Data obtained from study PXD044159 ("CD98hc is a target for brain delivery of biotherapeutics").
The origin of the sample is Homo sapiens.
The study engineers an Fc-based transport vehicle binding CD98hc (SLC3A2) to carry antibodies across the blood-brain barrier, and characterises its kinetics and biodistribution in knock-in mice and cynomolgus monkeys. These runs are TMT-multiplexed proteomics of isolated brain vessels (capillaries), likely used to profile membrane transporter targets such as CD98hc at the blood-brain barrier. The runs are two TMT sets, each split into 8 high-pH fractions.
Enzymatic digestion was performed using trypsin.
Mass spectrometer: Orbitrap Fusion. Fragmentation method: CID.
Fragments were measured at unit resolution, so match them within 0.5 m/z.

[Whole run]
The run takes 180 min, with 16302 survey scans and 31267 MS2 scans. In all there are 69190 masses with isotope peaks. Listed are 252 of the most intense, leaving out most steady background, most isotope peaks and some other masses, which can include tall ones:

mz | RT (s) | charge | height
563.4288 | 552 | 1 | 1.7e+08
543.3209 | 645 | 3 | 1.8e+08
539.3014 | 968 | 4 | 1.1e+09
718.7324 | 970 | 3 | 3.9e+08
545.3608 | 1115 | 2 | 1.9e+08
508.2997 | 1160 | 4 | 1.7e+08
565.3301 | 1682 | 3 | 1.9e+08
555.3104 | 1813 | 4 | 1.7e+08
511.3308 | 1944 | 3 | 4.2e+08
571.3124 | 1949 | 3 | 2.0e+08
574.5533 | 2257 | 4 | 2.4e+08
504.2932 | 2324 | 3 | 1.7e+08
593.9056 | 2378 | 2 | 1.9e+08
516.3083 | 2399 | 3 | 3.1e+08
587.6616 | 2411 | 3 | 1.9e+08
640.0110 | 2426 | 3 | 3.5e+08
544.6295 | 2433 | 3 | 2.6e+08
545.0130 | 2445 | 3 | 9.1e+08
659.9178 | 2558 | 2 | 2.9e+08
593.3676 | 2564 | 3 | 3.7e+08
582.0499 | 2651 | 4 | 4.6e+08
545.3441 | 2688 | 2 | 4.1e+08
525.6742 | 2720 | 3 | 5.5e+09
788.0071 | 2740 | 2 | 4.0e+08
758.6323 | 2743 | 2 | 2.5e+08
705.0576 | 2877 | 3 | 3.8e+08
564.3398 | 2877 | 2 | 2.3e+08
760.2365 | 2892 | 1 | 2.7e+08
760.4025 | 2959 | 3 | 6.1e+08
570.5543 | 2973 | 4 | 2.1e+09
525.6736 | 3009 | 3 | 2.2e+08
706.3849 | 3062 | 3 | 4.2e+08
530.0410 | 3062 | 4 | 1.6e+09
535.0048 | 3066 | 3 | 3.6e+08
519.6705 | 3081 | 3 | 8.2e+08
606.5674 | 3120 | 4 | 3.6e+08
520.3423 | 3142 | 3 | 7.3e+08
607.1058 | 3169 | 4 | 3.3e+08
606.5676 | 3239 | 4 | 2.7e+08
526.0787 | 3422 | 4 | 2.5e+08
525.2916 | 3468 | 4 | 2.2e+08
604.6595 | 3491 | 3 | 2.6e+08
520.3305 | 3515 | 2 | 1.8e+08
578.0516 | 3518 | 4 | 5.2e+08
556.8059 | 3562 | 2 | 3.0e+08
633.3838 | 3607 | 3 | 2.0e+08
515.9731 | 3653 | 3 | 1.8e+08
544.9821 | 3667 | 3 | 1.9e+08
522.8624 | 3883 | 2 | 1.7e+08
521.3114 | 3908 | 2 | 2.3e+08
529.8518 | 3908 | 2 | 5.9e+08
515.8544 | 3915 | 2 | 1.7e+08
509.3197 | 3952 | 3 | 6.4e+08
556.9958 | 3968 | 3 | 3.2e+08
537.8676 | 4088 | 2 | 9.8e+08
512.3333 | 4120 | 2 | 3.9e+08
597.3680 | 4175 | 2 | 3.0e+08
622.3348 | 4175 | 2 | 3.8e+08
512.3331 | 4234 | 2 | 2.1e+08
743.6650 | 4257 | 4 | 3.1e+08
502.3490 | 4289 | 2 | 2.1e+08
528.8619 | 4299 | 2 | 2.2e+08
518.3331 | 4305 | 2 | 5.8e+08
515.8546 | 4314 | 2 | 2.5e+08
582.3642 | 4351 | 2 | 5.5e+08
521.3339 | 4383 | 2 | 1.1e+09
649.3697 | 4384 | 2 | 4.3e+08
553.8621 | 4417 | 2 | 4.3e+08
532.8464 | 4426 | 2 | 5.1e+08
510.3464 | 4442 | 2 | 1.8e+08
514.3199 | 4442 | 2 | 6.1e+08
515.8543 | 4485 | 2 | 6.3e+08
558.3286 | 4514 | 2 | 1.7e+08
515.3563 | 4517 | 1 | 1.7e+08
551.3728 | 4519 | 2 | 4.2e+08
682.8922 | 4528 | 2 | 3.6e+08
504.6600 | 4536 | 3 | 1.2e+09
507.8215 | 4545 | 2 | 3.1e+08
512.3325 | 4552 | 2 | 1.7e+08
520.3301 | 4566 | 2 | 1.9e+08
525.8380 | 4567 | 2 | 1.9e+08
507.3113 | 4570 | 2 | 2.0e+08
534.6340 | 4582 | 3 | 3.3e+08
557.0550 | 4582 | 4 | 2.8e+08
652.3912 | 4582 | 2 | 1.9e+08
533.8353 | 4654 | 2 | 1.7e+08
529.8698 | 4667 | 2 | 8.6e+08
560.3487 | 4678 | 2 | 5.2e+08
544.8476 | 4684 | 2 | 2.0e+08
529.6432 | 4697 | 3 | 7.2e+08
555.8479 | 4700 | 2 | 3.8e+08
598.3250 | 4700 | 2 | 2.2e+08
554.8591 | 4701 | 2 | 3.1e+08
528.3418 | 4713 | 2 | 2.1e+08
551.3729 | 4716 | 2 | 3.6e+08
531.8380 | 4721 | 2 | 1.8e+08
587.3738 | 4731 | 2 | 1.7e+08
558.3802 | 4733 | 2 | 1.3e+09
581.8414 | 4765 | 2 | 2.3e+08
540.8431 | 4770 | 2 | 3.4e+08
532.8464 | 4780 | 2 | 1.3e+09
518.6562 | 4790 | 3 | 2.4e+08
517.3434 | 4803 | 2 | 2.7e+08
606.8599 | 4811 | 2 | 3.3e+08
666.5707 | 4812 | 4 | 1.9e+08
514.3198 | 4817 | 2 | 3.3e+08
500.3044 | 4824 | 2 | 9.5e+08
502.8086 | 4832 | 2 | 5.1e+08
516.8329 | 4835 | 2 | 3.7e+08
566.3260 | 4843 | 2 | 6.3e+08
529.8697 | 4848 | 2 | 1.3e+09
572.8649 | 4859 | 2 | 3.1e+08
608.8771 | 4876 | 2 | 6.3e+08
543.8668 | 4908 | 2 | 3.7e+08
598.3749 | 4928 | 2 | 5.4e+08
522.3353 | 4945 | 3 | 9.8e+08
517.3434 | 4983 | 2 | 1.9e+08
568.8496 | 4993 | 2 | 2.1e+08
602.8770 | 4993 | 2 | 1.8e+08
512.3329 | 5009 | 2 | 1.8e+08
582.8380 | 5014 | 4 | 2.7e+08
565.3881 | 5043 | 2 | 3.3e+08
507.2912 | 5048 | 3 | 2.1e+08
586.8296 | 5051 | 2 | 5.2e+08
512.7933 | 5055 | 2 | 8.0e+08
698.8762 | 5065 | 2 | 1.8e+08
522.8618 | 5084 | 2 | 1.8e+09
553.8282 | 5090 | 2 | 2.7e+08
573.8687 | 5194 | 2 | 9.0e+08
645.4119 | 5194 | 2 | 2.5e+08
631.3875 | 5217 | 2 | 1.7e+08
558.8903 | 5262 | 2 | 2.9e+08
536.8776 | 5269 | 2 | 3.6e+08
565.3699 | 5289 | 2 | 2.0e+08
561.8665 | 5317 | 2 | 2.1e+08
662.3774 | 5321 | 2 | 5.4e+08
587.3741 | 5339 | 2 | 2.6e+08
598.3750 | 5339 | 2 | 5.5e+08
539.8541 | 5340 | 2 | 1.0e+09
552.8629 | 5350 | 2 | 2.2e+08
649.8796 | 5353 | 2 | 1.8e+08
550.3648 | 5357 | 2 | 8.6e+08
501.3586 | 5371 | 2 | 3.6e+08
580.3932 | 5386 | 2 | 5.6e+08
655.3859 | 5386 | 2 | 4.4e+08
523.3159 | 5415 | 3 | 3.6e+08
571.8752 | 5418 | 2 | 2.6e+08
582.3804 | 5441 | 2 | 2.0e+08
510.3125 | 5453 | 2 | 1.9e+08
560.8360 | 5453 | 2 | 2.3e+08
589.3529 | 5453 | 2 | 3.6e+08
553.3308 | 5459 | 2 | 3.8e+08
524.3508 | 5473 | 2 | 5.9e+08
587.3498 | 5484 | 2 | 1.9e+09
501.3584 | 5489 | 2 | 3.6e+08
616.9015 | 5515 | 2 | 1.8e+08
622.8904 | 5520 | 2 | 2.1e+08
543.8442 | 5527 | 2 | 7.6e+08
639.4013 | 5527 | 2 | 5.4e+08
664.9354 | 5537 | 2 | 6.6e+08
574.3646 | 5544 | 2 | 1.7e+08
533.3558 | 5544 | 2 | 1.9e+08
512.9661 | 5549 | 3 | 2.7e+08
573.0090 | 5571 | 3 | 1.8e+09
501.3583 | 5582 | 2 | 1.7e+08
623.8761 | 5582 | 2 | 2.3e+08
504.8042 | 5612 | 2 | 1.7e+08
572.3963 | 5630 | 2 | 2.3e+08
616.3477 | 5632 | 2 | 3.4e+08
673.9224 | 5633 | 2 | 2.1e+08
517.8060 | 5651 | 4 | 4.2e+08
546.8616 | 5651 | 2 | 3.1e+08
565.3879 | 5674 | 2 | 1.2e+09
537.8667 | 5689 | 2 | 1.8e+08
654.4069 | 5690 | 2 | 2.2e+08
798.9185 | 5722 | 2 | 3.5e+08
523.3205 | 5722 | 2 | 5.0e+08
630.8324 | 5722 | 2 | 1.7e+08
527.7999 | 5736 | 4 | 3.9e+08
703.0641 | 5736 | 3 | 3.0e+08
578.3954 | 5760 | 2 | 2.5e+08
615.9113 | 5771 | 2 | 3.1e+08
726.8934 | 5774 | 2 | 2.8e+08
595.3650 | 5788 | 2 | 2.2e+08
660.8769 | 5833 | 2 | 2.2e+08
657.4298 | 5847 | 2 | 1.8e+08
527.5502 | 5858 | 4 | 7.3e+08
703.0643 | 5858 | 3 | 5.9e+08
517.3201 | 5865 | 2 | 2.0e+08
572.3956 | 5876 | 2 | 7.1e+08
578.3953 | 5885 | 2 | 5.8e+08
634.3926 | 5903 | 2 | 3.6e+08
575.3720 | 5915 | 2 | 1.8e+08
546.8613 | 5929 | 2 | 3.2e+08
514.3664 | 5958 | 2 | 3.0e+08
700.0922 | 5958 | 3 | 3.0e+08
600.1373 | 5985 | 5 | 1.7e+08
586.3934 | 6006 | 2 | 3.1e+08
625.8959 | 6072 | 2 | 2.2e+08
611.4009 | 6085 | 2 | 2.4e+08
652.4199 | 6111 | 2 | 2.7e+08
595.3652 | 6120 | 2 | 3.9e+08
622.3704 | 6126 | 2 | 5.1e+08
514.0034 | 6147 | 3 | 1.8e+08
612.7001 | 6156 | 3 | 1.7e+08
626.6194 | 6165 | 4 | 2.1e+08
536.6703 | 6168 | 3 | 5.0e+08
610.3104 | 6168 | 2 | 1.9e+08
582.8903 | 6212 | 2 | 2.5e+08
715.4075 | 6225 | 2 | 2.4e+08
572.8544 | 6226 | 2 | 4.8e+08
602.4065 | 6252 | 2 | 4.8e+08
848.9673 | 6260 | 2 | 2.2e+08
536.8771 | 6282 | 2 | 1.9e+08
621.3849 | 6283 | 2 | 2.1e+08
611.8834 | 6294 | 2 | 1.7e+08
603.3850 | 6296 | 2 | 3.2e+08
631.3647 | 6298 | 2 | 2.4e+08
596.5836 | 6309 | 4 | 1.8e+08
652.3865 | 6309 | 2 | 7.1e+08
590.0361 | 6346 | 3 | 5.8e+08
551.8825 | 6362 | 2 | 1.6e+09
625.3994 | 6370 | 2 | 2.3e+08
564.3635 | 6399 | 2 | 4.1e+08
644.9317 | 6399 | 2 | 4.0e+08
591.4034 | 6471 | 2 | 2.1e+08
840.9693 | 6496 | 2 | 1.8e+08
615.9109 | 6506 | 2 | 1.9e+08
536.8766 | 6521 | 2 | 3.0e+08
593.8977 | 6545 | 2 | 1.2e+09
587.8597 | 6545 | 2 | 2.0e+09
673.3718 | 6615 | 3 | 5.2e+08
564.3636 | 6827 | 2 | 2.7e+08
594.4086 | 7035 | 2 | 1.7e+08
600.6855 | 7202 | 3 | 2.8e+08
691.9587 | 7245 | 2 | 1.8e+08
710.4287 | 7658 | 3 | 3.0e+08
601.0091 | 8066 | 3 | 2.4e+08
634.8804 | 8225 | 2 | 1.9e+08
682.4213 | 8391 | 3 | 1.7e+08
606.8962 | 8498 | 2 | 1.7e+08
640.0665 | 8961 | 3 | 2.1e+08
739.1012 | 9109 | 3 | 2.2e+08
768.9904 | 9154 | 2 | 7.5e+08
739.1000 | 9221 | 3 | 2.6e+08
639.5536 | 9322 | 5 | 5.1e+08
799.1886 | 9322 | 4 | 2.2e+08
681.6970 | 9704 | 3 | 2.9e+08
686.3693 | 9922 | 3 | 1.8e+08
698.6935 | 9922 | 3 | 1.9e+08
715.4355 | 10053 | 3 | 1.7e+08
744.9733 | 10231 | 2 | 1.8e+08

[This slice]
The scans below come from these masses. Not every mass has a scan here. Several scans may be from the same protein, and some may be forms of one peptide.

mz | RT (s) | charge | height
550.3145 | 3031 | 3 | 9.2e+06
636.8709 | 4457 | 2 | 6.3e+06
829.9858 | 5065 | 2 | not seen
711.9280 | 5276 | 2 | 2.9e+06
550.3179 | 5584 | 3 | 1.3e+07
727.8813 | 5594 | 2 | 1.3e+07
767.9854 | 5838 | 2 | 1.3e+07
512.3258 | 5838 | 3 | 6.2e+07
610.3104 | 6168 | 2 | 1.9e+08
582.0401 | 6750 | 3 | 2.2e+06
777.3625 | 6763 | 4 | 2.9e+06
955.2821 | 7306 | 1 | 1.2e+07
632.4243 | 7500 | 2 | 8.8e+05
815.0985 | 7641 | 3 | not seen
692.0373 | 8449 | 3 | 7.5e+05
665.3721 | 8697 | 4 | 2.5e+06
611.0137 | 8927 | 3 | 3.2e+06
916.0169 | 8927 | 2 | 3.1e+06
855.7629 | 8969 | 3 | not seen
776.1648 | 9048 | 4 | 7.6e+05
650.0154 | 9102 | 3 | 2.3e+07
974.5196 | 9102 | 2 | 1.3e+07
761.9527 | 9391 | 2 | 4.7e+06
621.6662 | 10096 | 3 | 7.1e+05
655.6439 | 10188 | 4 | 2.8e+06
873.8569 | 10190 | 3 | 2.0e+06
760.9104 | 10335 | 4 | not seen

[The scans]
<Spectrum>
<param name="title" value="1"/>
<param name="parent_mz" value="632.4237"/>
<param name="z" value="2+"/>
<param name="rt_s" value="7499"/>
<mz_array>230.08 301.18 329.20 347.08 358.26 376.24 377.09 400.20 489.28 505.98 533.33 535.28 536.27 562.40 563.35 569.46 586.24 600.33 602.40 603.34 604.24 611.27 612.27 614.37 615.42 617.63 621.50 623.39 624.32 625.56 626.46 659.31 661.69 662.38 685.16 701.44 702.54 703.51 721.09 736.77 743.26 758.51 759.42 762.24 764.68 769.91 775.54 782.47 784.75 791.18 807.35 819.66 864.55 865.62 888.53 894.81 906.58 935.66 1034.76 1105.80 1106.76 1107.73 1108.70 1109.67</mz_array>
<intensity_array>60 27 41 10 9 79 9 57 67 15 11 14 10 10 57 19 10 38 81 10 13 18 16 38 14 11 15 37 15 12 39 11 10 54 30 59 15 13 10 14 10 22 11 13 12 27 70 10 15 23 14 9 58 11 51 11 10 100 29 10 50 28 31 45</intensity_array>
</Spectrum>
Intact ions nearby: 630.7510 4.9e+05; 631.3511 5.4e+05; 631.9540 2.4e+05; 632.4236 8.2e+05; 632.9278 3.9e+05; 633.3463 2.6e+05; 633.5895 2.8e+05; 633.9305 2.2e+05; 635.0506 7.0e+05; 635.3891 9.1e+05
Sequence: [TMT6plex]-VAYVLIK[TMT6plex] (0.98)
Source protein: Laminin subunit alpha-5 (LAMA5, O15230) (or a close relative)
Peak annotations:
y1 +K[TMT6plex]: 376.24
y2 +I: 489.28
y3 +L: 602.40
y4 +V: 701.44
y5 +Y: 864.55
y6 +A: 935.66
b1 +[TMT6plex]-V: 329.20
b2 +A: 400.20
b3 +Y: 563.35
b4 +V: 662.38
b5 +L: 775.54
b6 +I: 888.53
y1-H2O: 358.26
a1: 301.18
a3: 535.28
precursor-H2O^2: 623.39
y1 13C: 377.09
y3 13C: 603.34
y4 13C: 702.54
y5 13C: 865.62

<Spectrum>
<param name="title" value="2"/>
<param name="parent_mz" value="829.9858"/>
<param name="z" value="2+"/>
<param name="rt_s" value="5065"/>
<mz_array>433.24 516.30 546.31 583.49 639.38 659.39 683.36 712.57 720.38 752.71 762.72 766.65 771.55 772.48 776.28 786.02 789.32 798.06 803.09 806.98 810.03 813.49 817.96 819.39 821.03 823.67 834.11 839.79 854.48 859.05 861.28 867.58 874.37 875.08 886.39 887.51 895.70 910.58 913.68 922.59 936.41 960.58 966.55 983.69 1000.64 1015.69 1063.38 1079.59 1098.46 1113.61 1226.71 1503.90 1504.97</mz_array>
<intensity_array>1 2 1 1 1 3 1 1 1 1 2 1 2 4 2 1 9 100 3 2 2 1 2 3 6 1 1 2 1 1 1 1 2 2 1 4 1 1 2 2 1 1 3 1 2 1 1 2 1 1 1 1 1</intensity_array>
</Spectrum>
Sequence: [TMT6plex]-TNTLLGHLM[Oxidation]GK[TMT6plex] (0.90)
Source protein: Laminin subunit alpha-5 (LAMA5, O15230)
Peak annotations:
y6: 887.51
b4: 659.39
b5 +L: 772.48
b7 +GH: 966.55
b8 +L: 1079.59
precursor-H2O^2: 821.03

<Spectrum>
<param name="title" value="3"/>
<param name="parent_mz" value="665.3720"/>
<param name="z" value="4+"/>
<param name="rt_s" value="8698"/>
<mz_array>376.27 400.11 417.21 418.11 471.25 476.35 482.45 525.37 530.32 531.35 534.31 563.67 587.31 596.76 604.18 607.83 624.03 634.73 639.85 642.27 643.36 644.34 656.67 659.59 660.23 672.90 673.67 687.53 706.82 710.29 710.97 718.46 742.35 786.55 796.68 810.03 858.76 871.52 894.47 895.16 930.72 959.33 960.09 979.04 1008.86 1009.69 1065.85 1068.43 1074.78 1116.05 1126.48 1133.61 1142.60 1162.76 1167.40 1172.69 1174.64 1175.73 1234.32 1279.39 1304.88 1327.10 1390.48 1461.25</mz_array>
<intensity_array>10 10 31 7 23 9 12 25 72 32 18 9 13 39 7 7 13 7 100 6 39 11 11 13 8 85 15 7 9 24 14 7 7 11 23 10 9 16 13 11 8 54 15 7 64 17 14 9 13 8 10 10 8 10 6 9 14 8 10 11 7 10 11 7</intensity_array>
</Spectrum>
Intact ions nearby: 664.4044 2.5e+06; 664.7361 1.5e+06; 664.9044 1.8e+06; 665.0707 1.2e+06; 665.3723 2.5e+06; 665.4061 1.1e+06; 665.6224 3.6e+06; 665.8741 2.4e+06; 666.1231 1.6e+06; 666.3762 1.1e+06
Sequence: [TMT6plex]-LLHGYQPAHPTFPVEVLINAGR (0.99)
Source protein: Laminin subunit alpha-5 (LAMA5, O15230)
Peak annotations:
y4: 417.21
y5 +I: 530.32
y6 +L: 643.36
y7 +V: 742.35
y8 +E: 871.52
y10^2 +PV: 534.31
y11^2 +F: 607.83
y13^2 +PT: 706.82
b6^2: 471.25
b9^2 +PAH: 624.03
b11^3 +PT: 482.45
b12^2 +F: 796.68
b14^2 +PV: 894.47
b14^3: 596.76
b15^2 +E: 959.33
b15^3: 639.85
b16^2 +V: 1008.86
b20^3: 810.03
y4-NH3: 400.11
y4 13C: 418.11
y5 13C: 531.35
y6 13C: 644.34

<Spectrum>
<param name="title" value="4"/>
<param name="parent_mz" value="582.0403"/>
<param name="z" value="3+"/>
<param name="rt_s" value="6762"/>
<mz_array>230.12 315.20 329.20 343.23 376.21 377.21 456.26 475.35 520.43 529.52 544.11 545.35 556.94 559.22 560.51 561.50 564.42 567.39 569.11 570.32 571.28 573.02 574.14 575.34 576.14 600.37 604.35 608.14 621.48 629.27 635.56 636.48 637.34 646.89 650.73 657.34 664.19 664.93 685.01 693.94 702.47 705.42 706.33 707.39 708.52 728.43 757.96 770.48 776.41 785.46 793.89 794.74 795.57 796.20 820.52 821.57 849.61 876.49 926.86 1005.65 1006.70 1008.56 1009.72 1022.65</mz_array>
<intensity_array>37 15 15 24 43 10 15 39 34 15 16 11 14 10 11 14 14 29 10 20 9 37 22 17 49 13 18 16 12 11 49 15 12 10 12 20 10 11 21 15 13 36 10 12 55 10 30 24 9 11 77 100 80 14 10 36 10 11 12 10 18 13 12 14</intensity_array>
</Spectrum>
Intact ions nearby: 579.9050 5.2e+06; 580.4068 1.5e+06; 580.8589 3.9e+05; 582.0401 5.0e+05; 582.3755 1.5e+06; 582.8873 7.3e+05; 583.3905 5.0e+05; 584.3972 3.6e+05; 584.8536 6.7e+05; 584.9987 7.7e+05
Sequence: [TMT6plex]-VSLQLLRTEVK[TMT6plex] (0.99)
Source protein: Laminin subunit alpha-5 (LAMA5, O15230)
Peak annotations:
y1 +K[TMT6plex]: 376.21
y2 +V: 475.35
y3 +E: 604.35
y4 +T: 705.42
y9^2: 664.93
y10^2 +S: 708.52
b1 +[TMT6plex]-V: 329.20
b4 +SLQ: 657.34
b5 +L: 770.48
b7^2 +LR: 520.43
b9^2 +TE: 635.56
b10^2 +V: 685.01
precursor-H2O^3: 576.14
y1 13C: 377.21
y4 13C: 706.33

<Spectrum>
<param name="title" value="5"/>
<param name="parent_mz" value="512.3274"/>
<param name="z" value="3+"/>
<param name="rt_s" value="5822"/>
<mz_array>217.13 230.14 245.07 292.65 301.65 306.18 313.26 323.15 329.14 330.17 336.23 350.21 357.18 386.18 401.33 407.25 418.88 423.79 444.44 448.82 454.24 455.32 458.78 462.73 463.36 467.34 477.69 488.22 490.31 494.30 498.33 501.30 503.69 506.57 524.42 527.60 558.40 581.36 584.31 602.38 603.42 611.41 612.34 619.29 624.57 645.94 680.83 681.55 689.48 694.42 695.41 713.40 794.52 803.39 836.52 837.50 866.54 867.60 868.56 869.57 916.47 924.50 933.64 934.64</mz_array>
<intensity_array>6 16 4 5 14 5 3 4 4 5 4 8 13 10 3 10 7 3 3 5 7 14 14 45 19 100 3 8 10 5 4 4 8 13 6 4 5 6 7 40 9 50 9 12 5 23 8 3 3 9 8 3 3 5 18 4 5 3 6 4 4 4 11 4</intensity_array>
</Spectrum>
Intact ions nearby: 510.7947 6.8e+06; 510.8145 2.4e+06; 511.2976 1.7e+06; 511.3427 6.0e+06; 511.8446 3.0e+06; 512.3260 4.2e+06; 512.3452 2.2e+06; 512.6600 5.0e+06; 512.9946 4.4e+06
Sequence: FPK[TMT6plex]PPQPIILR (0.99)
Source protein: Laminin subunit alpha-5 (LAMA5, O15230)
Peak annotations:
y3 +ILR: 401.33
y5 +PI: 611.41
y5^2: 306.18
y7 +PQ: 836.52
y7^2: 418.88
y8 +P: 933.64
y8^2: 467.34
y9^2 +K[TMT6plex]: 645.94
y10^2 +P: 694.42
b2 +FP: 245.07
b3 +K[TMT6plex]: 602.38
b3^2: 301.65
b4^2 +P: 350.21
b6 +PQ: 924.50
b6^2: 462.73
b9^2 +PII: 624.57
a2: 217.13
precursor-H2O^3: 506.57
b3 13C: 603.42
y5 13C: 612.34
y7 13C: 837.50
y8 13C: 934.64

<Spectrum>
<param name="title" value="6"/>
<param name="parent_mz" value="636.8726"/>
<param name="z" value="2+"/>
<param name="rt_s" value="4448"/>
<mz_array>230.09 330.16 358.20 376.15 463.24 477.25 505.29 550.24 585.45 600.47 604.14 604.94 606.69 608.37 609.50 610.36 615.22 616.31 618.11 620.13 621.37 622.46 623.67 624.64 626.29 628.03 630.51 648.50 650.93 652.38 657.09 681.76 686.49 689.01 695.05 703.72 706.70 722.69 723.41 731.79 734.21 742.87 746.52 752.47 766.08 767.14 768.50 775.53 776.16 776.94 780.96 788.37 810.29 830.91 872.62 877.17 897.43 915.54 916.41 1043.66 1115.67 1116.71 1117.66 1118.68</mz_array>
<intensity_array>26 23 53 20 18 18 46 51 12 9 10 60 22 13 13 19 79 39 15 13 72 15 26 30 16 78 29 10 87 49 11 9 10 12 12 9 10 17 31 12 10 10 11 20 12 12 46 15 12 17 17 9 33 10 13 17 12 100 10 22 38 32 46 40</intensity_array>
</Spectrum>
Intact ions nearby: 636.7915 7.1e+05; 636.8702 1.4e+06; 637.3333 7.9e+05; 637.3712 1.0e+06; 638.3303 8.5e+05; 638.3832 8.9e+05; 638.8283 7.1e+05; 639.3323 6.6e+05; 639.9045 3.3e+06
Sequence: [TMT6plex]-QFFASSK[TMT6plex] (0.99)
Source protein: Laminin subunit alpha-5 (LAMA5, O15230)
Peak annotations:
y2 +SK[TMT6plex]: 463.24
y3 +S: 550.24
y4 +A: 621.37
y5 +F: 768.50
y6 +F: 915.54
b1 +[TMT6plex]-Q: 358.20
b2 +F: 505.29
b3 +F: 652.38
b4 +A: 723.41
b5 +S: 810.29
b6 +S: 897.43
a1: 330.16
a2: 477.25
precursor-H2O^2: 628.03
y4 13C: 622.46
y6 13C: 916.41

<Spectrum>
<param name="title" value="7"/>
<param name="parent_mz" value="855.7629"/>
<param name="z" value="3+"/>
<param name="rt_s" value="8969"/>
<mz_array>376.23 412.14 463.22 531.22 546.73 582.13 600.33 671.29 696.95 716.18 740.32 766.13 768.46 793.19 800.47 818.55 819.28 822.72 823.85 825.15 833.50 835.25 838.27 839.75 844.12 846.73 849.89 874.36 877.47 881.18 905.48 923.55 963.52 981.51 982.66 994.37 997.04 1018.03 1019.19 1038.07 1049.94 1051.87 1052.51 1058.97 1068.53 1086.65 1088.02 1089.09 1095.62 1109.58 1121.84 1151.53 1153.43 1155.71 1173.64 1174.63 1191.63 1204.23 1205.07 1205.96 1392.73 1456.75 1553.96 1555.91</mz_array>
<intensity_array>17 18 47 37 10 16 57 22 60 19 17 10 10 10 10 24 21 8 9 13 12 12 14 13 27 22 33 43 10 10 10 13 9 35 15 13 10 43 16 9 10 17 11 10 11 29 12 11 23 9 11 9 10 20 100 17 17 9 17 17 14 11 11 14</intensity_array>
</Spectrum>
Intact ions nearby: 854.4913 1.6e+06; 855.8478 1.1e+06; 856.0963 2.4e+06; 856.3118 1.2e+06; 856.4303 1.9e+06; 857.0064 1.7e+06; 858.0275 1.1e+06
Sequence: [TMT6plex]-SVDFGSTYSPWQYFAHSK[TMT6plex] (0.99)
Source protein: Laminin subunit alpha-3 (LAMA3, Q16787)
Peak annotations:
y1 +K[TMT6plex]: 376.23
y2 +S: 463.22
y3 +H: 600.33
y4 +A: 671.29
y5 +F: 818.55
y6 +Y: 981.51
y7 +Q: 1109.58
y9 +PW: 1392.73
y9^2: 696.95
y10^2 +S: 740.32
y15^2: 1018.03
b3 +[TMT6plex]-SVD: 531.22
b7: 923.55
b9 +YS: 1173.64
b11 +PW: 1456.75
b12^2 +Q: 793.19
b13^2 +Y: 874.36
b16^2 +FAH: 1051.87
b17^2 +S: 1095.62
y5-H2O: 800.47
y6-H2O: 963.52
b7-H2O: 905.48
b8-H2O: 1068.53
b8 or b17-H2O^2: 1086.65
precursor-H2O^3: 849.89
y6 13C: 982.66
b9 13C: 1174.63

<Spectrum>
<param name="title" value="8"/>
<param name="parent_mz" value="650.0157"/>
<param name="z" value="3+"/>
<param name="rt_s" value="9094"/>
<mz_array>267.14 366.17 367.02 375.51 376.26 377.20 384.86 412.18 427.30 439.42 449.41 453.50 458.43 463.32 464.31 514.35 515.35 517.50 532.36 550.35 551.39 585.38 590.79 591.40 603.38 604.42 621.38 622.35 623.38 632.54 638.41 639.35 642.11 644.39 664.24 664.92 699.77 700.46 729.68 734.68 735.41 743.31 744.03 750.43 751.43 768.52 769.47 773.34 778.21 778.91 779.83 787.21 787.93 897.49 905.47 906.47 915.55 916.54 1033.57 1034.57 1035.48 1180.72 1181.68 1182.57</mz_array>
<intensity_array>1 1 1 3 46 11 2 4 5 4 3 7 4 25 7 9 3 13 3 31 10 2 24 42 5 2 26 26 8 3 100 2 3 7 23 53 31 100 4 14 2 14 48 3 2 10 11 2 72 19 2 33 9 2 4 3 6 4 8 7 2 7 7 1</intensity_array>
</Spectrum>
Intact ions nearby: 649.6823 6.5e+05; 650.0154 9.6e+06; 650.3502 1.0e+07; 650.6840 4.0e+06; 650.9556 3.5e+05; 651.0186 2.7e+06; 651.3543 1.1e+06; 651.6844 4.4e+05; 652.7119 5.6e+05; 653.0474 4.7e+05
Against scan 6, this peptide measures about 675.29 Da heavier. Shared peaks include scan 6's y2, y3, y4, y5 and y6. Moved by the same mass: that scan's b1 to 1033.57 (b6 here), b2 to 1180.72 (b7 here).
Sequence: [TMT6plex]-TYQPWQFFASSK[TMT6plex] (0.99)
Source protein: Laminin subunit alpha-5 (LAMA5, O15230)
Peak annotations:
y1 +K[TMT6plex]: 376.26
y2 +S: 463.32
y3 +S: 550.35
y4 +A: 621.38
y5 +F: 768.52
y6 +F: 915.55
y6^2: 458.43
b3 +[TMT6plex]-TYQ: 622.35
b5 +PW: 905.47
b6 +Q: 1033.57
b6^2: 517.50
b7 +F: 1180.72
b7^2: 590.79
b9^2 +FA: 699.77
b10^2 +S: 743.31
b11^2 +S: 787.21
y3-H2O: 532.36
y4-H2O: 603.38
y5-H2O: 750.43
y6-H2O^2: 449.41
b11-H2O^2: 778.21
b8^2 or y9^2: 664.24
y1 13C: 377.20
y2 13C: 464.31
y3 13C: 551.39
b3 13C: 623.38

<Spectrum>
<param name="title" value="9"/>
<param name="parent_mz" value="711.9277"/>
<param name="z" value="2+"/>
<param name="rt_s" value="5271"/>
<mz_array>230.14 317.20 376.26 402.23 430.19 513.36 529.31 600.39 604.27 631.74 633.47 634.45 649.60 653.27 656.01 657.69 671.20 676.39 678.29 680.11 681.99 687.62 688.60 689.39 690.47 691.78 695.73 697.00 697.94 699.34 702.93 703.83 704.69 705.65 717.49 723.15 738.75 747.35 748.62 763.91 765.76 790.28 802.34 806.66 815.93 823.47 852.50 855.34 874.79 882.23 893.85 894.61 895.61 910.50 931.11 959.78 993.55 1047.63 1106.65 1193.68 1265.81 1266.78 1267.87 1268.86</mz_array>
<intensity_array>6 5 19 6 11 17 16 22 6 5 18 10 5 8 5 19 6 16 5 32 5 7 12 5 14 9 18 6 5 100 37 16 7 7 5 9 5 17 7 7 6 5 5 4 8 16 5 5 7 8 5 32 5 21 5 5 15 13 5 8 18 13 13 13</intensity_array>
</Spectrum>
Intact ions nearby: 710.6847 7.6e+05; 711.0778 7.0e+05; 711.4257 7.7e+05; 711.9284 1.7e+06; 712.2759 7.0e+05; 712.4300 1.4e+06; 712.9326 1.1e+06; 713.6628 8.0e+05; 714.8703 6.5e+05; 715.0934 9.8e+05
Sequence: [TMT6plex]-SLVAFYHK[TMT6plex] (0.99)
Source protein: Laminin subunit alpha-3 (LAMA3, Q16787)
Peak annotations:
y1 +K[TMT6plex]: 376.26
y2 +H: 513.36
y3 +Y: 676.39
y4 +F: 823.47
y5 +A: 894.61
y6 +V: 993.55
y7 +L: 1106.65
b1 +[TMT6plex]-S: 317.20
b2 +L: 430.19
b3 +V: 529.31
b4 +A: 600.39
b5 +F: 747.35
b6 +Y: 910.50
b7 +H: 1047.63
a2: 402.23
precursor-H2O^2: 702.93
y5 13C: 895.61

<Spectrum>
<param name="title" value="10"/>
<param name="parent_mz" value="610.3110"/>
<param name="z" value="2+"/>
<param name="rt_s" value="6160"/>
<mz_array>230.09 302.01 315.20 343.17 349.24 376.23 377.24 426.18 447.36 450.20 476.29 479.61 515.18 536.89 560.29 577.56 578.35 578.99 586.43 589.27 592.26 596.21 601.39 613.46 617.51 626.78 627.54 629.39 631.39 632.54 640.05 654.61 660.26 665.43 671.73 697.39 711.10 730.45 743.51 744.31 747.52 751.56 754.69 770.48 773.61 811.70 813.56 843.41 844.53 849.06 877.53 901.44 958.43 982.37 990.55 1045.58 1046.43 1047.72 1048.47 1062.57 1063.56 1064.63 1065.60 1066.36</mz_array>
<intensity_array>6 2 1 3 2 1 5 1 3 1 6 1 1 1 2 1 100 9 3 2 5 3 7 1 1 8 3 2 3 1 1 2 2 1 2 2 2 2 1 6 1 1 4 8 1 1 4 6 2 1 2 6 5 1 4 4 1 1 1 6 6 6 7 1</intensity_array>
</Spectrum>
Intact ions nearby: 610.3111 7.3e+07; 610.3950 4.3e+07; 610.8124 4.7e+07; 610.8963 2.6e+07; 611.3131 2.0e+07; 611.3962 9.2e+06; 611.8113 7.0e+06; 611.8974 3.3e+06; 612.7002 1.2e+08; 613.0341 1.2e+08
Sequence: [TMT6plex]-FVMYMGSR (0.99)
Source protein: Laminin subunit alpha-5 (LAMA5, O15230)
Peak annotations:
y6: 744.31
y7 +V: 843.41
b1 +[TMT6plex]-F: 377.24
b2 +V: 476.29
b4 +MY: 770.48
b5 +M: 901.44
b6 +G: 958.43
b7 +S: 1045.58
y5-NH3: 596.21
precursor-H2O^2: 601.39
y7 13C: 844.53
b7 13C: 1046.43

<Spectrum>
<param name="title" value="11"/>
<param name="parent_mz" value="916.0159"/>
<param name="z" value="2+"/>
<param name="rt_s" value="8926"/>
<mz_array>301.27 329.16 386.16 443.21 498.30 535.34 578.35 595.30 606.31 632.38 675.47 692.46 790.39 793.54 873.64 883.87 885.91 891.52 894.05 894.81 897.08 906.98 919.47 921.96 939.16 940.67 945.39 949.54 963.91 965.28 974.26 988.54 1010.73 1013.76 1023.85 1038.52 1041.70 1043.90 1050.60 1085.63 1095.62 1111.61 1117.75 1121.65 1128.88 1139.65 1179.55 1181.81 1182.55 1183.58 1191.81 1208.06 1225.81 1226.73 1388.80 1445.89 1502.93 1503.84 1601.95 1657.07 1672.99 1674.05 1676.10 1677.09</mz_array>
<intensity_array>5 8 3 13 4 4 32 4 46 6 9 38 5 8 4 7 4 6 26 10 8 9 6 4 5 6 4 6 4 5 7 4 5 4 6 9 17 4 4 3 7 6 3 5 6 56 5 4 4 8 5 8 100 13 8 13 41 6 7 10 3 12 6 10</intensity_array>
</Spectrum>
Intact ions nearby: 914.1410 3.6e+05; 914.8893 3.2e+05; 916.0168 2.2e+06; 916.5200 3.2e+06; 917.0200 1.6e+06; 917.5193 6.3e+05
Sequence: [TMT6plex]-VGGYPSTFTPPPLLR (0.99)
Source protein: Laminin subunit alpha-5 (LAMA5, O15230)
Peak annotations:
y4: 498.30
y5 +P: 595.30
y6 +P: 692.46
y7 +T: 793.54
y8 +F: 940.67
y9 +T: 1041.70
y10 +S: 1128.88
y11 +P: 1225.81
y12 +Y: 1388.80
y13 +G: 1445.89
y14 +G: 1502.93
b1 +[TMT6plex]-V: 329.16
b2 +G: 386.16
b3 +G: 443.21
b4 +Y: 606.31
b6 +PS: 790.39
b7 +T: 891.52
b8 +F: 1038.52
b9 +T: 1139.65
b14: 1657.07
b7-H2O: 873.64
b9-H2O: 1121.65
a1: 301.27
a4 or y5-NH3: 578.35
a5 or y6-NH3: 675.47
precursor-H2O^2: 906.98
y11 13C: 1226.73
y14 13C: 1503.84

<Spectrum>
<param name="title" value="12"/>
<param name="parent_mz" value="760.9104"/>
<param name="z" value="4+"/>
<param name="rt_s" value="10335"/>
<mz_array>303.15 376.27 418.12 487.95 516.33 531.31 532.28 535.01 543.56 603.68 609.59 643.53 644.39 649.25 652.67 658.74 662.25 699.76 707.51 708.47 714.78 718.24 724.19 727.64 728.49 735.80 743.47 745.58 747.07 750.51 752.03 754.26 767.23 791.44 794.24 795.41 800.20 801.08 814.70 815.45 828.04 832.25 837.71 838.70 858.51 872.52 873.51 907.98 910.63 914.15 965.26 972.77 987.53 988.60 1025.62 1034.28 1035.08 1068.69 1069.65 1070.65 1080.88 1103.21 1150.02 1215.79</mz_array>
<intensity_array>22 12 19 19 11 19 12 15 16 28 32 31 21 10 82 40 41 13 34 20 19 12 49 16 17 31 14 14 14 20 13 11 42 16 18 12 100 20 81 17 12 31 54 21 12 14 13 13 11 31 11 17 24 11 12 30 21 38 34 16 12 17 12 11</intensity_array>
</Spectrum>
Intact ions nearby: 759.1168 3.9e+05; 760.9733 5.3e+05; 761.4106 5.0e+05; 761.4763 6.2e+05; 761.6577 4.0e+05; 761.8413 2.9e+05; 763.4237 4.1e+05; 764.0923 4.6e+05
Compared with scan 3, the neutral mass is about 382.15 Da heavier. Shifted by that mass, divided by the ion's charge: that scan's b6^2 to 662.25 (b9^2 here), b9^2 to 814.70 (b12^2 here), b11^3 to 609.59 (b14^3 here).
Sequence: [TMT6plex]-YAFLLHGYQPAHPTFPVEVLIN[Deamidated]AGR (0.98)
Source protein: Laminin subunit alpha-5 (LAMA5, O15230)
Peak annotations:
y3 +AGR: 303.15
y4 +N[Deamidated]: 418.12
y5 +I: 531.31
y7 +VL: 743.47
y8 +E: 872.52
y10 +PV: 1068.69
y10^2: 535.01
y13^2 +PTF: 707.51
y19^2: 1034.28
y20^3 +H: 735.80
b6^2: 487.95
b7^2 +G: 516.33
b9^2 +YQ: 662.25
b12^2 +PAH: 814.70
b12^3: 543.56
b14^3 +PT: 609.59
b19^3: 800.20
y12^2 or b15^3: 658.74
b4 or b17^3: 724.19
b5 or b20^3: 837.71
y11 or y22^2: 1215.79

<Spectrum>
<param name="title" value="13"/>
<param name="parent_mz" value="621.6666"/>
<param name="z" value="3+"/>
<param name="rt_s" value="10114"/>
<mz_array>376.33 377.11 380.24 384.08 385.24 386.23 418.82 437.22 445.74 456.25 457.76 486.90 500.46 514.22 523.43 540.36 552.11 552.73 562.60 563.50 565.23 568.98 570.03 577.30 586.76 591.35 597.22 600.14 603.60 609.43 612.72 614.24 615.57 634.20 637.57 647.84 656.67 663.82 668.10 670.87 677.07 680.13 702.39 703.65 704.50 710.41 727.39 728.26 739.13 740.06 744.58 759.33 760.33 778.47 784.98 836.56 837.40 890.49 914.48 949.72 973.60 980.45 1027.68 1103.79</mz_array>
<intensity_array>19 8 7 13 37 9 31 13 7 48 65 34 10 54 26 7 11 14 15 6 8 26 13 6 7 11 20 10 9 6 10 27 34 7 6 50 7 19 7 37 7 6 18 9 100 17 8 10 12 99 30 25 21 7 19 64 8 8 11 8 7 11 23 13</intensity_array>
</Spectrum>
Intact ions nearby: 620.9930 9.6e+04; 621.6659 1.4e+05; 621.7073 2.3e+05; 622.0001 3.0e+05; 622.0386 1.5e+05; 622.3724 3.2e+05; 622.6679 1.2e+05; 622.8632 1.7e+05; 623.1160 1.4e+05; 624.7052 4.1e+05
Sequence: [TMT6plex]-NNLQIHEDFM[Oxidation]K[TMT6plex] (0.25)
Source protein: Zinc finger protein 227 (ZNF227, Q86WZ6), if the peptide is right
Peak annotations:
y1 +K[TMT6plex]: 376.33
y2 +M[Oxidation]: 523.43
y5 +EDF: 914.48
y5^2: 457.76
y9^2: 703.65
b6: 949.72
b8^2 +ED: 597.22
b9^2 +F: 670.87
b10^2 +M[Oxidation]: 744.58

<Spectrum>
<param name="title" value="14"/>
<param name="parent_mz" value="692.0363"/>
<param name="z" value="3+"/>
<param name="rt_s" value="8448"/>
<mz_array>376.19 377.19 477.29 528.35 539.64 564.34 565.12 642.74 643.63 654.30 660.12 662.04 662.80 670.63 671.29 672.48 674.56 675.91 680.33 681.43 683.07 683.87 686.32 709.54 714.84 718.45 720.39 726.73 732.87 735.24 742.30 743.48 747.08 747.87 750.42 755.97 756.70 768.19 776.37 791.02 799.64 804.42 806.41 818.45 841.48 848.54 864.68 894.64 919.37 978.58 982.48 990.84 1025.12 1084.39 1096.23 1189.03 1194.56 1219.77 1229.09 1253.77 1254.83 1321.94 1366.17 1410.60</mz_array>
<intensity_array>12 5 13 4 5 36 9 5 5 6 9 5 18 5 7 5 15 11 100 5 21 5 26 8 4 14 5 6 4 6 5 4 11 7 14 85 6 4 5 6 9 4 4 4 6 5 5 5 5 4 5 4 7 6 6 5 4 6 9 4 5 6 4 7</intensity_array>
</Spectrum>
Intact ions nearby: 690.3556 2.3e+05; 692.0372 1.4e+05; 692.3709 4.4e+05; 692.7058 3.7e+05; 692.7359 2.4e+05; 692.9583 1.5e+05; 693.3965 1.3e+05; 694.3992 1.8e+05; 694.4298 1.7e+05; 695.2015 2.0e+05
Sequence: [TMT6plex]-EVFISGSFNNWSTK[TMT6plex] (0.99)
Source protein: 5'-AMP-activated protein kinase subunit beta-2 (PRKAB2, O43741)
Peak annotations:
y1 +K[TMT6plex]: 376.19
y2 +T: 477.29
y3 +S: 564.34
y4 +W: 750.42
y6 +NN: 978.58
b4: 718.45
b10^2: 662.80
b11^2 +W: 755.97
b12^2 +S: 799.64
y8-H2O: 1194.56
b11-H2O^2: 747.08
precursor-H2O^3: 686.32

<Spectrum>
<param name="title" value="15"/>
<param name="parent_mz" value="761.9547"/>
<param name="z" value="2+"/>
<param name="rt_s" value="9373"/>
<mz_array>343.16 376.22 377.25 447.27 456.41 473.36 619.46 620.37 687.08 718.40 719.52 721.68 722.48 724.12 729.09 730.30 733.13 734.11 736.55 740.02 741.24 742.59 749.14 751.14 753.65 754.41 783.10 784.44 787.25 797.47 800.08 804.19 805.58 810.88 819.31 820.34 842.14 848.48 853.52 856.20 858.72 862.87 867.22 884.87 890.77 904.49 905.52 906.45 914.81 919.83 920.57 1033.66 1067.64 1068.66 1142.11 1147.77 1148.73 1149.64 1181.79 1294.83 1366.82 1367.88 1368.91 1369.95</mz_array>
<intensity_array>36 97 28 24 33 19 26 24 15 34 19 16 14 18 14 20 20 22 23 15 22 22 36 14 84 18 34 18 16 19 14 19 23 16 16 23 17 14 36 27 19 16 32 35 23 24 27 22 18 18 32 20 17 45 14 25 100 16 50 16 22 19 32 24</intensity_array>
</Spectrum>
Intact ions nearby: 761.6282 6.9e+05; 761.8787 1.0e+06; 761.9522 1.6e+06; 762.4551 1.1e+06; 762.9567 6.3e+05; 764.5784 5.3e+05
Sequence: [TMT6plex]-LLYWNLDK[TMT6plex] (0.99)
Source protein: Laminin subunit alpha-3 (LAMA3, Q16787)
Peak annotations:
y1 +K[TMT6plex]: 376.22
y4 +NLD: 718.40
y5 +W: 904.49
y6 +Y: 1067.64
b1 +[TMT6plex]-L: 343.16
b2 +L: 456.41
b3 +Y: 619.46
b4 +W: 805.58
b7 +NLD: 1147.77
y2-H2O: 473.36
y1 13C: 377.25
y4 13C: 719.52

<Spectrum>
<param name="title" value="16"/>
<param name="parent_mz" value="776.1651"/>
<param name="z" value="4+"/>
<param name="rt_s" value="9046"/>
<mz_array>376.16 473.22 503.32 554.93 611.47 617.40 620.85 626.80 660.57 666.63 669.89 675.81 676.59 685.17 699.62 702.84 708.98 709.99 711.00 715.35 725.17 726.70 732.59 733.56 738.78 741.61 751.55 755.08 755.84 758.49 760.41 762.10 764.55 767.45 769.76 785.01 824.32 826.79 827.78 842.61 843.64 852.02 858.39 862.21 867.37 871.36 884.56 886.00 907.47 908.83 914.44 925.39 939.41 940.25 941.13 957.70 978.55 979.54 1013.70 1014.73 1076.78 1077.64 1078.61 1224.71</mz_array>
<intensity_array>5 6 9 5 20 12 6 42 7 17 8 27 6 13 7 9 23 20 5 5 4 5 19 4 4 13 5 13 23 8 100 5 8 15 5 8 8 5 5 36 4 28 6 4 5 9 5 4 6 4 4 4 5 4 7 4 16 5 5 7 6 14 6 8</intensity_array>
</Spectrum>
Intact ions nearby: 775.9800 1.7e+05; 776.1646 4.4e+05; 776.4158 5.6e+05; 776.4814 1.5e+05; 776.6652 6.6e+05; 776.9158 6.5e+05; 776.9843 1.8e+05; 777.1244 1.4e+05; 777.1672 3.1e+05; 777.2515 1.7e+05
Sequence: [TMT6plex]-LRPGSPSLALFLSN[Deamidated]GHFVAQM[Oxidation]EGLGTR (0.98)
Source protein: Laminin subunit alpha-5 (LAMA5, O15230)
Peak annotations:
y5: 503.32
y8 +QM[Oxidation]E: 907.47
y9 +A: 978.55
y10 +V: 1077.64
y11 +F: 1224.71
y14^2 +N[Deamidated]GH: 767.45
y17^2 +FLS: 941.13
y21^3: 755.84
b10^2: 611.47
b11^2 +F: 685.17
b12^2 +L: 741.61
b13^2 +S: 785.01
b14^2 +N[Deamidated]: 842.61
b15^2 +G: 871.36
b16^3 +H: 626.80
b18^3 +FV: 708.98
b19^3 or b12-H2O^2: 732.59
y9 13C: 979.54
y10 13C: 1078.61

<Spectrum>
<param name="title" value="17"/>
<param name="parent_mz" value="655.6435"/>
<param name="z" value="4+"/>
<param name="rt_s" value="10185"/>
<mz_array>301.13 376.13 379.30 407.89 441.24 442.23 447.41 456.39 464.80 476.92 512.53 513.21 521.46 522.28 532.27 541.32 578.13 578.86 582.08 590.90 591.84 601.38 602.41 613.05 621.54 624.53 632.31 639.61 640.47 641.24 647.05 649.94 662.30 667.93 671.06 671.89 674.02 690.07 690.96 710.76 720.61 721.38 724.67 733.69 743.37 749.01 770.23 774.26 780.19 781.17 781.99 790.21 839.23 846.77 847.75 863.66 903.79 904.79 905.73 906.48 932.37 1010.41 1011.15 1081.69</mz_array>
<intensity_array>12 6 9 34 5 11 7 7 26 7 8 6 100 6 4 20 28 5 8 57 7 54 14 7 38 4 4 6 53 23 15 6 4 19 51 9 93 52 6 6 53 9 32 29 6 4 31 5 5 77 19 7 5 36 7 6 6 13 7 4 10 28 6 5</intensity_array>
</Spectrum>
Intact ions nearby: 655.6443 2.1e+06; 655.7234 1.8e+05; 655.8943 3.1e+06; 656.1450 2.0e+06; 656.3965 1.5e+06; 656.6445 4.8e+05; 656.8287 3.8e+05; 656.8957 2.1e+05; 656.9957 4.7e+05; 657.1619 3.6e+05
Sequence: [TMT6plex]-IVPLENGEVVVSLINGRPGAK[TMT6plex] (0.99)
Source protein: Laminin subunit alpha-3 (LAMA3, Q16787)
Peak annotations:
y1 +K[TMT6plex]: 376.13
y2 +A: 447.41
y4 +PG: 601.38
y4^2: 301.13
y5^2 +R: 379.30
y6^2 +G: 407.89
y7^2 +N: 464.80
y9^2 +LI: 578.13
y10^2 +S: 621.54
y11^2 +V: 671.06
y12^2 +V: 720.61
y13^2 +V: 770.23
b2 +[TMT6plex]-IV: 442.23
b8: 1081.69
b8^2: 541.32
b10^2 +VV: 640.47
b11^2 +V: 690.07
b12^2 +S: 733.69
b14^2 +LI: 846.77
b16^2 +NG: 932.37
b17^2 +R: 1010.41
b12-H2O^2: 724.67
b13-H2O^2: 781.17
y8^2 or b3-H2O: 521.46
y4 13C: 602.41

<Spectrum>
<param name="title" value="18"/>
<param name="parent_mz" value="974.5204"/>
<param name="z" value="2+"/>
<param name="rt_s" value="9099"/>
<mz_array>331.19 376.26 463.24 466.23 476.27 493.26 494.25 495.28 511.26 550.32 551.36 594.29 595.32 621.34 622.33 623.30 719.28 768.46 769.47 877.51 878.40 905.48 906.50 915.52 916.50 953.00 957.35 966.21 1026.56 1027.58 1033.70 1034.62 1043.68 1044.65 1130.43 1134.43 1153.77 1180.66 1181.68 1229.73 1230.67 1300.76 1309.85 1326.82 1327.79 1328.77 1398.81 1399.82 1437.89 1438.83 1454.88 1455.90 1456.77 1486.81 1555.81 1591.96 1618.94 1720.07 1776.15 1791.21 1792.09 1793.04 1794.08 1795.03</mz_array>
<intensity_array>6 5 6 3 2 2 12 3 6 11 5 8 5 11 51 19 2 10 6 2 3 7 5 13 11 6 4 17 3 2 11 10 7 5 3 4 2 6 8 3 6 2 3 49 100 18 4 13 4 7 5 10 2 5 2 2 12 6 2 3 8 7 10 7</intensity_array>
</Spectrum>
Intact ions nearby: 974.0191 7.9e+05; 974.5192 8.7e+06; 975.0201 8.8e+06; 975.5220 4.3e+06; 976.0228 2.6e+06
The same neutral mass as scan 8, in a different charge state and at about the same time. Shared peaks include that scan's b6, b7, y1, y2, y3, y4, y5 and y6.
Sequence: [TMT6plex]-TYQPWQFFASSK[TMT6plex] (0.99)
Source protein: Laminin subunit alpha-5 (LAMA5, O15230)
Peak annotations:
y1 +K[TMT6plex]: 376.26
y2 +S: 463.24
y3 +S: 550.32
y4 +A: 621.34
y5 +F: 768.46
y6 +F: 915.52
y7 +Q: 1043.68
y8 +W: 1229.73
y9 +P: 1326.82
y10 +Q: 1454.88
b1 +[TMT6plex]-T: 331.19
b2 +Y: 494.25
b3 +Q: 622.33
b5 +PW: 905.48
b6 +Q: 1033.70
b7 +F: 1180.66
b8 +F: 1327.79
b9 +A: 1398.81
y7-NH3: 1026.56
b2-H2O: 476.27
b11-NH3: 1555.81
a2: 466.23
a3: 594.29
a5: 877.51
b2 13C: 495.28
y3 13C: 551.36
b3 13C: 623.30
y5 13C: 769.47
b5 13C: 906.50
y7-NH3 13C: 1027.58
y7 13C: 1044.65
b8 13C: 1328.77

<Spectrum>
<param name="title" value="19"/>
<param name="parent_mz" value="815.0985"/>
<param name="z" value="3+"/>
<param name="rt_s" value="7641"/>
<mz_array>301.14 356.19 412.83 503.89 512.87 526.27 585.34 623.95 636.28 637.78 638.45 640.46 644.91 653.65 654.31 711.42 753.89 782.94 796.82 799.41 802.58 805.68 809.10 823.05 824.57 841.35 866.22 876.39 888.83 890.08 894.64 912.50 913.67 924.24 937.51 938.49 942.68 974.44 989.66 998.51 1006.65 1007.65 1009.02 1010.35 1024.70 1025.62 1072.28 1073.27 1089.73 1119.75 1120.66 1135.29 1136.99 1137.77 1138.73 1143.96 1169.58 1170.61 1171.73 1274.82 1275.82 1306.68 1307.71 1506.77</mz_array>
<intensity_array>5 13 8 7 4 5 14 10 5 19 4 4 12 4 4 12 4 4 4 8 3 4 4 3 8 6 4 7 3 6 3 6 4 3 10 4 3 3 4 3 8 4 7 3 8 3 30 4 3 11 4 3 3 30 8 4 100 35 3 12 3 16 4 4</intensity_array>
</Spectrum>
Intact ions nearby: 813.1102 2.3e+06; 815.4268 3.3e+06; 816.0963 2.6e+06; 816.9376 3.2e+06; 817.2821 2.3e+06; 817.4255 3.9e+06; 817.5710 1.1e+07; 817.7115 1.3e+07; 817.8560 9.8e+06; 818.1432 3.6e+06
Sequence: [TMT6plex]-APQQGLLSLHPC[Carbamidomethyl]LYSTLC[Carbamidomethyl]R (0.99)
Source protein: Laminin subunit alpha-5 (LAMA5, O15230)
Peak annotations:
y5: 636.28
y6 +Y: 799.41
y7 +L: 912.50
y9 +PC[Carbamidomethyl]: 1169.58
y9^2: 585.34
y10 +H: 1306.68
y12 +SL: 1506.77
y12^2: 753.89
y18^2: 1072.28
b1 +[TMT6plex]-A: 301.14
b3 +PQ: 526.27
b5 +QG: 711.42
b5^2: 356.19
b6 +L: 824.57
b7 +L: 937.51
b8 +S: 1024.70
b9 +L: 1137.77
b10 +H: 1274.82
b10^2: 637.78
b13^2 +PC[Carbamidomethyl]L: 823.05
b16^2 +YST: 998.51
b18^2 +LC[Carbamidomethyl]: 1135.29
y10-H2O^2: 644.91
b8-H2O: 1006.65
b9-H2O: 1119.75
y7 13C: 913.67
b7 13C: 938.49
b8 13C: 1025.62
b9 13C: 1138.73
y9 13C: 1170.61
b10 13C: 1275.82
y10 13C: 1307.71

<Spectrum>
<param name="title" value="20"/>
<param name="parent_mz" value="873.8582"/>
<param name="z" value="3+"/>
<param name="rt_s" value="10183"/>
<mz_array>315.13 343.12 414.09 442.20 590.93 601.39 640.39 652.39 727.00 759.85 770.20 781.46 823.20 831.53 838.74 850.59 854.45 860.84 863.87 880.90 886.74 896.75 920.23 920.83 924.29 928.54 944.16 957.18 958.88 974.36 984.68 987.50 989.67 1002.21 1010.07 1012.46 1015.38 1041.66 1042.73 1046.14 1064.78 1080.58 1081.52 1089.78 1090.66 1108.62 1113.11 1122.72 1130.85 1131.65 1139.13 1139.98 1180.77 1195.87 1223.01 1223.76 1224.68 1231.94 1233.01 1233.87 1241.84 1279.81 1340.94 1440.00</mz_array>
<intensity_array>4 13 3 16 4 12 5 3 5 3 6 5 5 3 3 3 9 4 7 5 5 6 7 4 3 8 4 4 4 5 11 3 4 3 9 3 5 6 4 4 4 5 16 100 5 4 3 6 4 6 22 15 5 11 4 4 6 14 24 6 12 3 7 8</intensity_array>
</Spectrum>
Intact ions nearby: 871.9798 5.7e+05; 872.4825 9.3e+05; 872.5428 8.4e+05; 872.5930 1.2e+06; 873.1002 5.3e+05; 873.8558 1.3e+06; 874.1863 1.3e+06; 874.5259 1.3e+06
The same neutral mass as scan 17, at another charge and at about the same time. Shared peaks include scan 17's b2, b8, b10^2, b17^2, y4 and y13^2.
Sequence: [TMT6plex]-IVPLENGEVVVSLINGRPGAK[TMT6plex] (0.99)
Source protein: Laminin subunit alpha-3 (LAMA3, Q16787)
Peak annotations:
y4: 601.39
y7 +NGR: 928.54
y8 +I: 1041.66
y10 +SL: 1241.84
y11 +V: 1340.94
y12 +V: 1440.00
y13^2 +V: 770.20
y16^2 +NGE: 920.23
y17^2 +E: 984.68
y19^2 +PL: 1089.78
y20^2 +V: 1139.13
b1 +[TMT6plex]-I: 343.12
b2 +V: 442.20
b4 +PL: 652.39
b5 +E: 781.46
b8 +NGE: 1081.52
b9 +V: 1180.77
b10 +V: 1279.81
b10^2: 640.39
b17^2: 1010.07
b20^2 +PGA: 1122.72
y15-H2O^2 or y15-NH3^2: 854.45
y8 13C: 1042.73

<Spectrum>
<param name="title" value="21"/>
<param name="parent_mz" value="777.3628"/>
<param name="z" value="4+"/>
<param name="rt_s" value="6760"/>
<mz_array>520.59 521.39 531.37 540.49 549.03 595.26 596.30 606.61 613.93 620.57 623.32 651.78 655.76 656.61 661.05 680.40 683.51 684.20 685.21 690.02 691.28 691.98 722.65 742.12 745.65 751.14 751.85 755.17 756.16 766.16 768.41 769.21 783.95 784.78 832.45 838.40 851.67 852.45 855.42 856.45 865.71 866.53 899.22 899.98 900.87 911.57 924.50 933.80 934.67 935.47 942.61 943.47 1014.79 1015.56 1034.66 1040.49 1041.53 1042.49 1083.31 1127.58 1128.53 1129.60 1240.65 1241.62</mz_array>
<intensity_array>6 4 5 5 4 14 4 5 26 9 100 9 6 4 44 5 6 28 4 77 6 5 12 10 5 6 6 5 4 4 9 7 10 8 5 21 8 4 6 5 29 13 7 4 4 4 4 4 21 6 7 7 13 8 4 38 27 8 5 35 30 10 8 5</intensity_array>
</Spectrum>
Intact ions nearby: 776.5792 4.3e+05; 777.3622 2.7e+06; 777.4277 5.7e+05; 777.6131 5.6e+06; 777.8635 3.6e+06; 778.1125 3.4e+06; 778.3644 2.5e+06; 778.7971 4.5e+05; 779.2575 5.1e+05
Sequence: [TMT6plex]-SYDFISHC[Carbamidomethyl]AAQGYHISPSSSSLFC[Carbamidomethyl]R (0.99)
Source protein: Laminin subunit alpha-5 (LAMA5, O15230)
Peak annotations:
y8: 943.47
y9 +P: 1040.49
y10 +S: 1127.58
y11 +I: 1240.65
y17^2: 934.67
y18^2 +C[Carbamidomethyl]: 1014.79
b5: 855.42
b6 +S: 942.61
b8^2 +HC[Carbamidomethyl]: 620.57
b9^2 +A: 655.76
b10^2 +A: 691.28
b12^2 +QG: 783.95
b13^2 +Y: 865.71
b15^3 +HI: 661.05
b6-H2O: 924.50
y4 or b3: 595.26
y17^3 or b14^3: 623.32
y9 13C: 1041.53
y10 13C: 1128.53
y11 13C: 1241.62

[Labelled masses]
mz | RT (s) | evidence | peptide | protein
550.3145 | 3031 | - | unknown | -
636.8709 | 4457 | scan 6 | [TMT6plex]-QFFASSK[TMT6plex] | LAMA5
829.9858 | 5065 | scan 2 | [TMT6plex]-TNTLLGHLM[Oxidation]GK[TMT6plex] | LAMA5
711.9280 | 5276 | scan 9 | [TMT6plex]-SLVAFYHK[TMT6plex] | LAMA3
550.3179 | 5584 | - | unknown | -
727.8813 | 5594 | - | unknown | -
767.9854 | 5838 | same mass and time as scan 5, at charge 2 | FPK[TMT6plex]PPQPIILR | LAMA5
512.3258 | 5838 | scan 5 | FPK[TMT6plex]PPQPIILR | LAMA5
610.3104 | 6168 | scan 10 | [TMT6plex]-FVMYMGSR | LAMA5
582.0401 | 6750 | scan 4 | [TMT6plex]-VSLQLLRTEVK[TMT6plex] | LAMA5
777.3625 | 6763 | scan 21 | [TMT6plex]-SYDFISHC[Carbamidomethyl]AAQGYHISPSSSSLFC[Carbamidomethyl]R | LAMA5
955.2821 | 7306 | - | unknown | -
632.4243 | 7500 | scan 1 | [TMT6plex]-VAYVLIK[TMT6plex] | LAMA5 (or a close relative)
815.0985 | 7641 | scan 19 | [TMT6plex]-APQQGLLSLHPC[Carbamidomethyl]LYSTLC[Carbamidomethyl]R | LAMA5
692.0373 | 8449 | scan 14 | [TMT6plex]-EVFISGSFNNWSTK[TMT6plex] | PRKAB2
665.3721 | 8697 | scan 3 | [TMT6plex]-LLHGYQPAHPTFPVEVLINAGR | LAMA5
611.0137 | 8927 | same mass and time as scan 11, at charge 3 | [TMT6plex]-VGGYPSTFTPPPLLR | LAMA5
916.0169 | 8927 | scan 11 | [TMT6plex]-VGGYPSTFTPPPLLR | LAMA5
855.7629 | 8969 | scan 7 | [TMT6plex]-SVDFGSTYSPWQYFAHSK[TMT6plex] | LAMA3
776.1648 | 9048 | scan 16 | [TMT6plex]-LRPGSPSLALFLSN[Deamidated]GHFVAQM[Oxidation]EGLGTR | LAMA5
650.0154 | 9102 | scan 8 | [TMT6plex]-TYQPWQFFASSK[TMT6plex] | LAMA5
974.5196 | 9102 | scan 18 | [TMT6plex]-TYQPWQFFASSK[TMT6plex] | LAMA5
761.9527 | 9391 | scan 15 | [TMT6plex]-LLYWNLDK[TMT6plex] | LAMA3
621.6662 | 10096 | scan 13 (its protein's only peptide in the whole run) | [TMT6plex]-NNLQIHEDFM[Oxidation]K[TMT6plex] (only a guess) | ZNF227, if the peptide is right (rests on one peptide)
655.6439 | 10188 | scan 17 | [TMT6plex]-IVPLENGEVVVSLINGRPGAK[TMT6plex] | LAMA3
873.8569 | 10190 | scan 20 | [TMT6plex]-IVPLENGEVVVSLINGRPGAK[TMT6plex] | LAMA3
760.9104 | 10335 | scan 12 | [TMT6plex]-YAFLLHGYQPAHPTFPVEVLIN[Deamidated]AGR | LAMA5

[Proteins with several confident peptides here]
- Scans 1, 2, 3, 4, 5, 6, 8, 10, 11, 12, 16, 18, 19 and 21: 13 peptides of Laminin subunit alpha-5 (LAMA5, O15230). These scans cover residues 154-160, 181-192, 266-276, 1134-1152, 1225-1235, 1299-1323, 1397-1421, 2781-2788, 2878-2892, 3181-3191 and 3385-3411 of its 3695 residues. 1 of the peptides could also come from a close relative.
- Scans 7, 9, 15, 17 and 20: 4 peptides of Laminin subunit alpha-3 (LAMA3, Q16787). These scans cover residues 174-191, 221-241, 615-622 and 1254-1261 of its 3333 residues.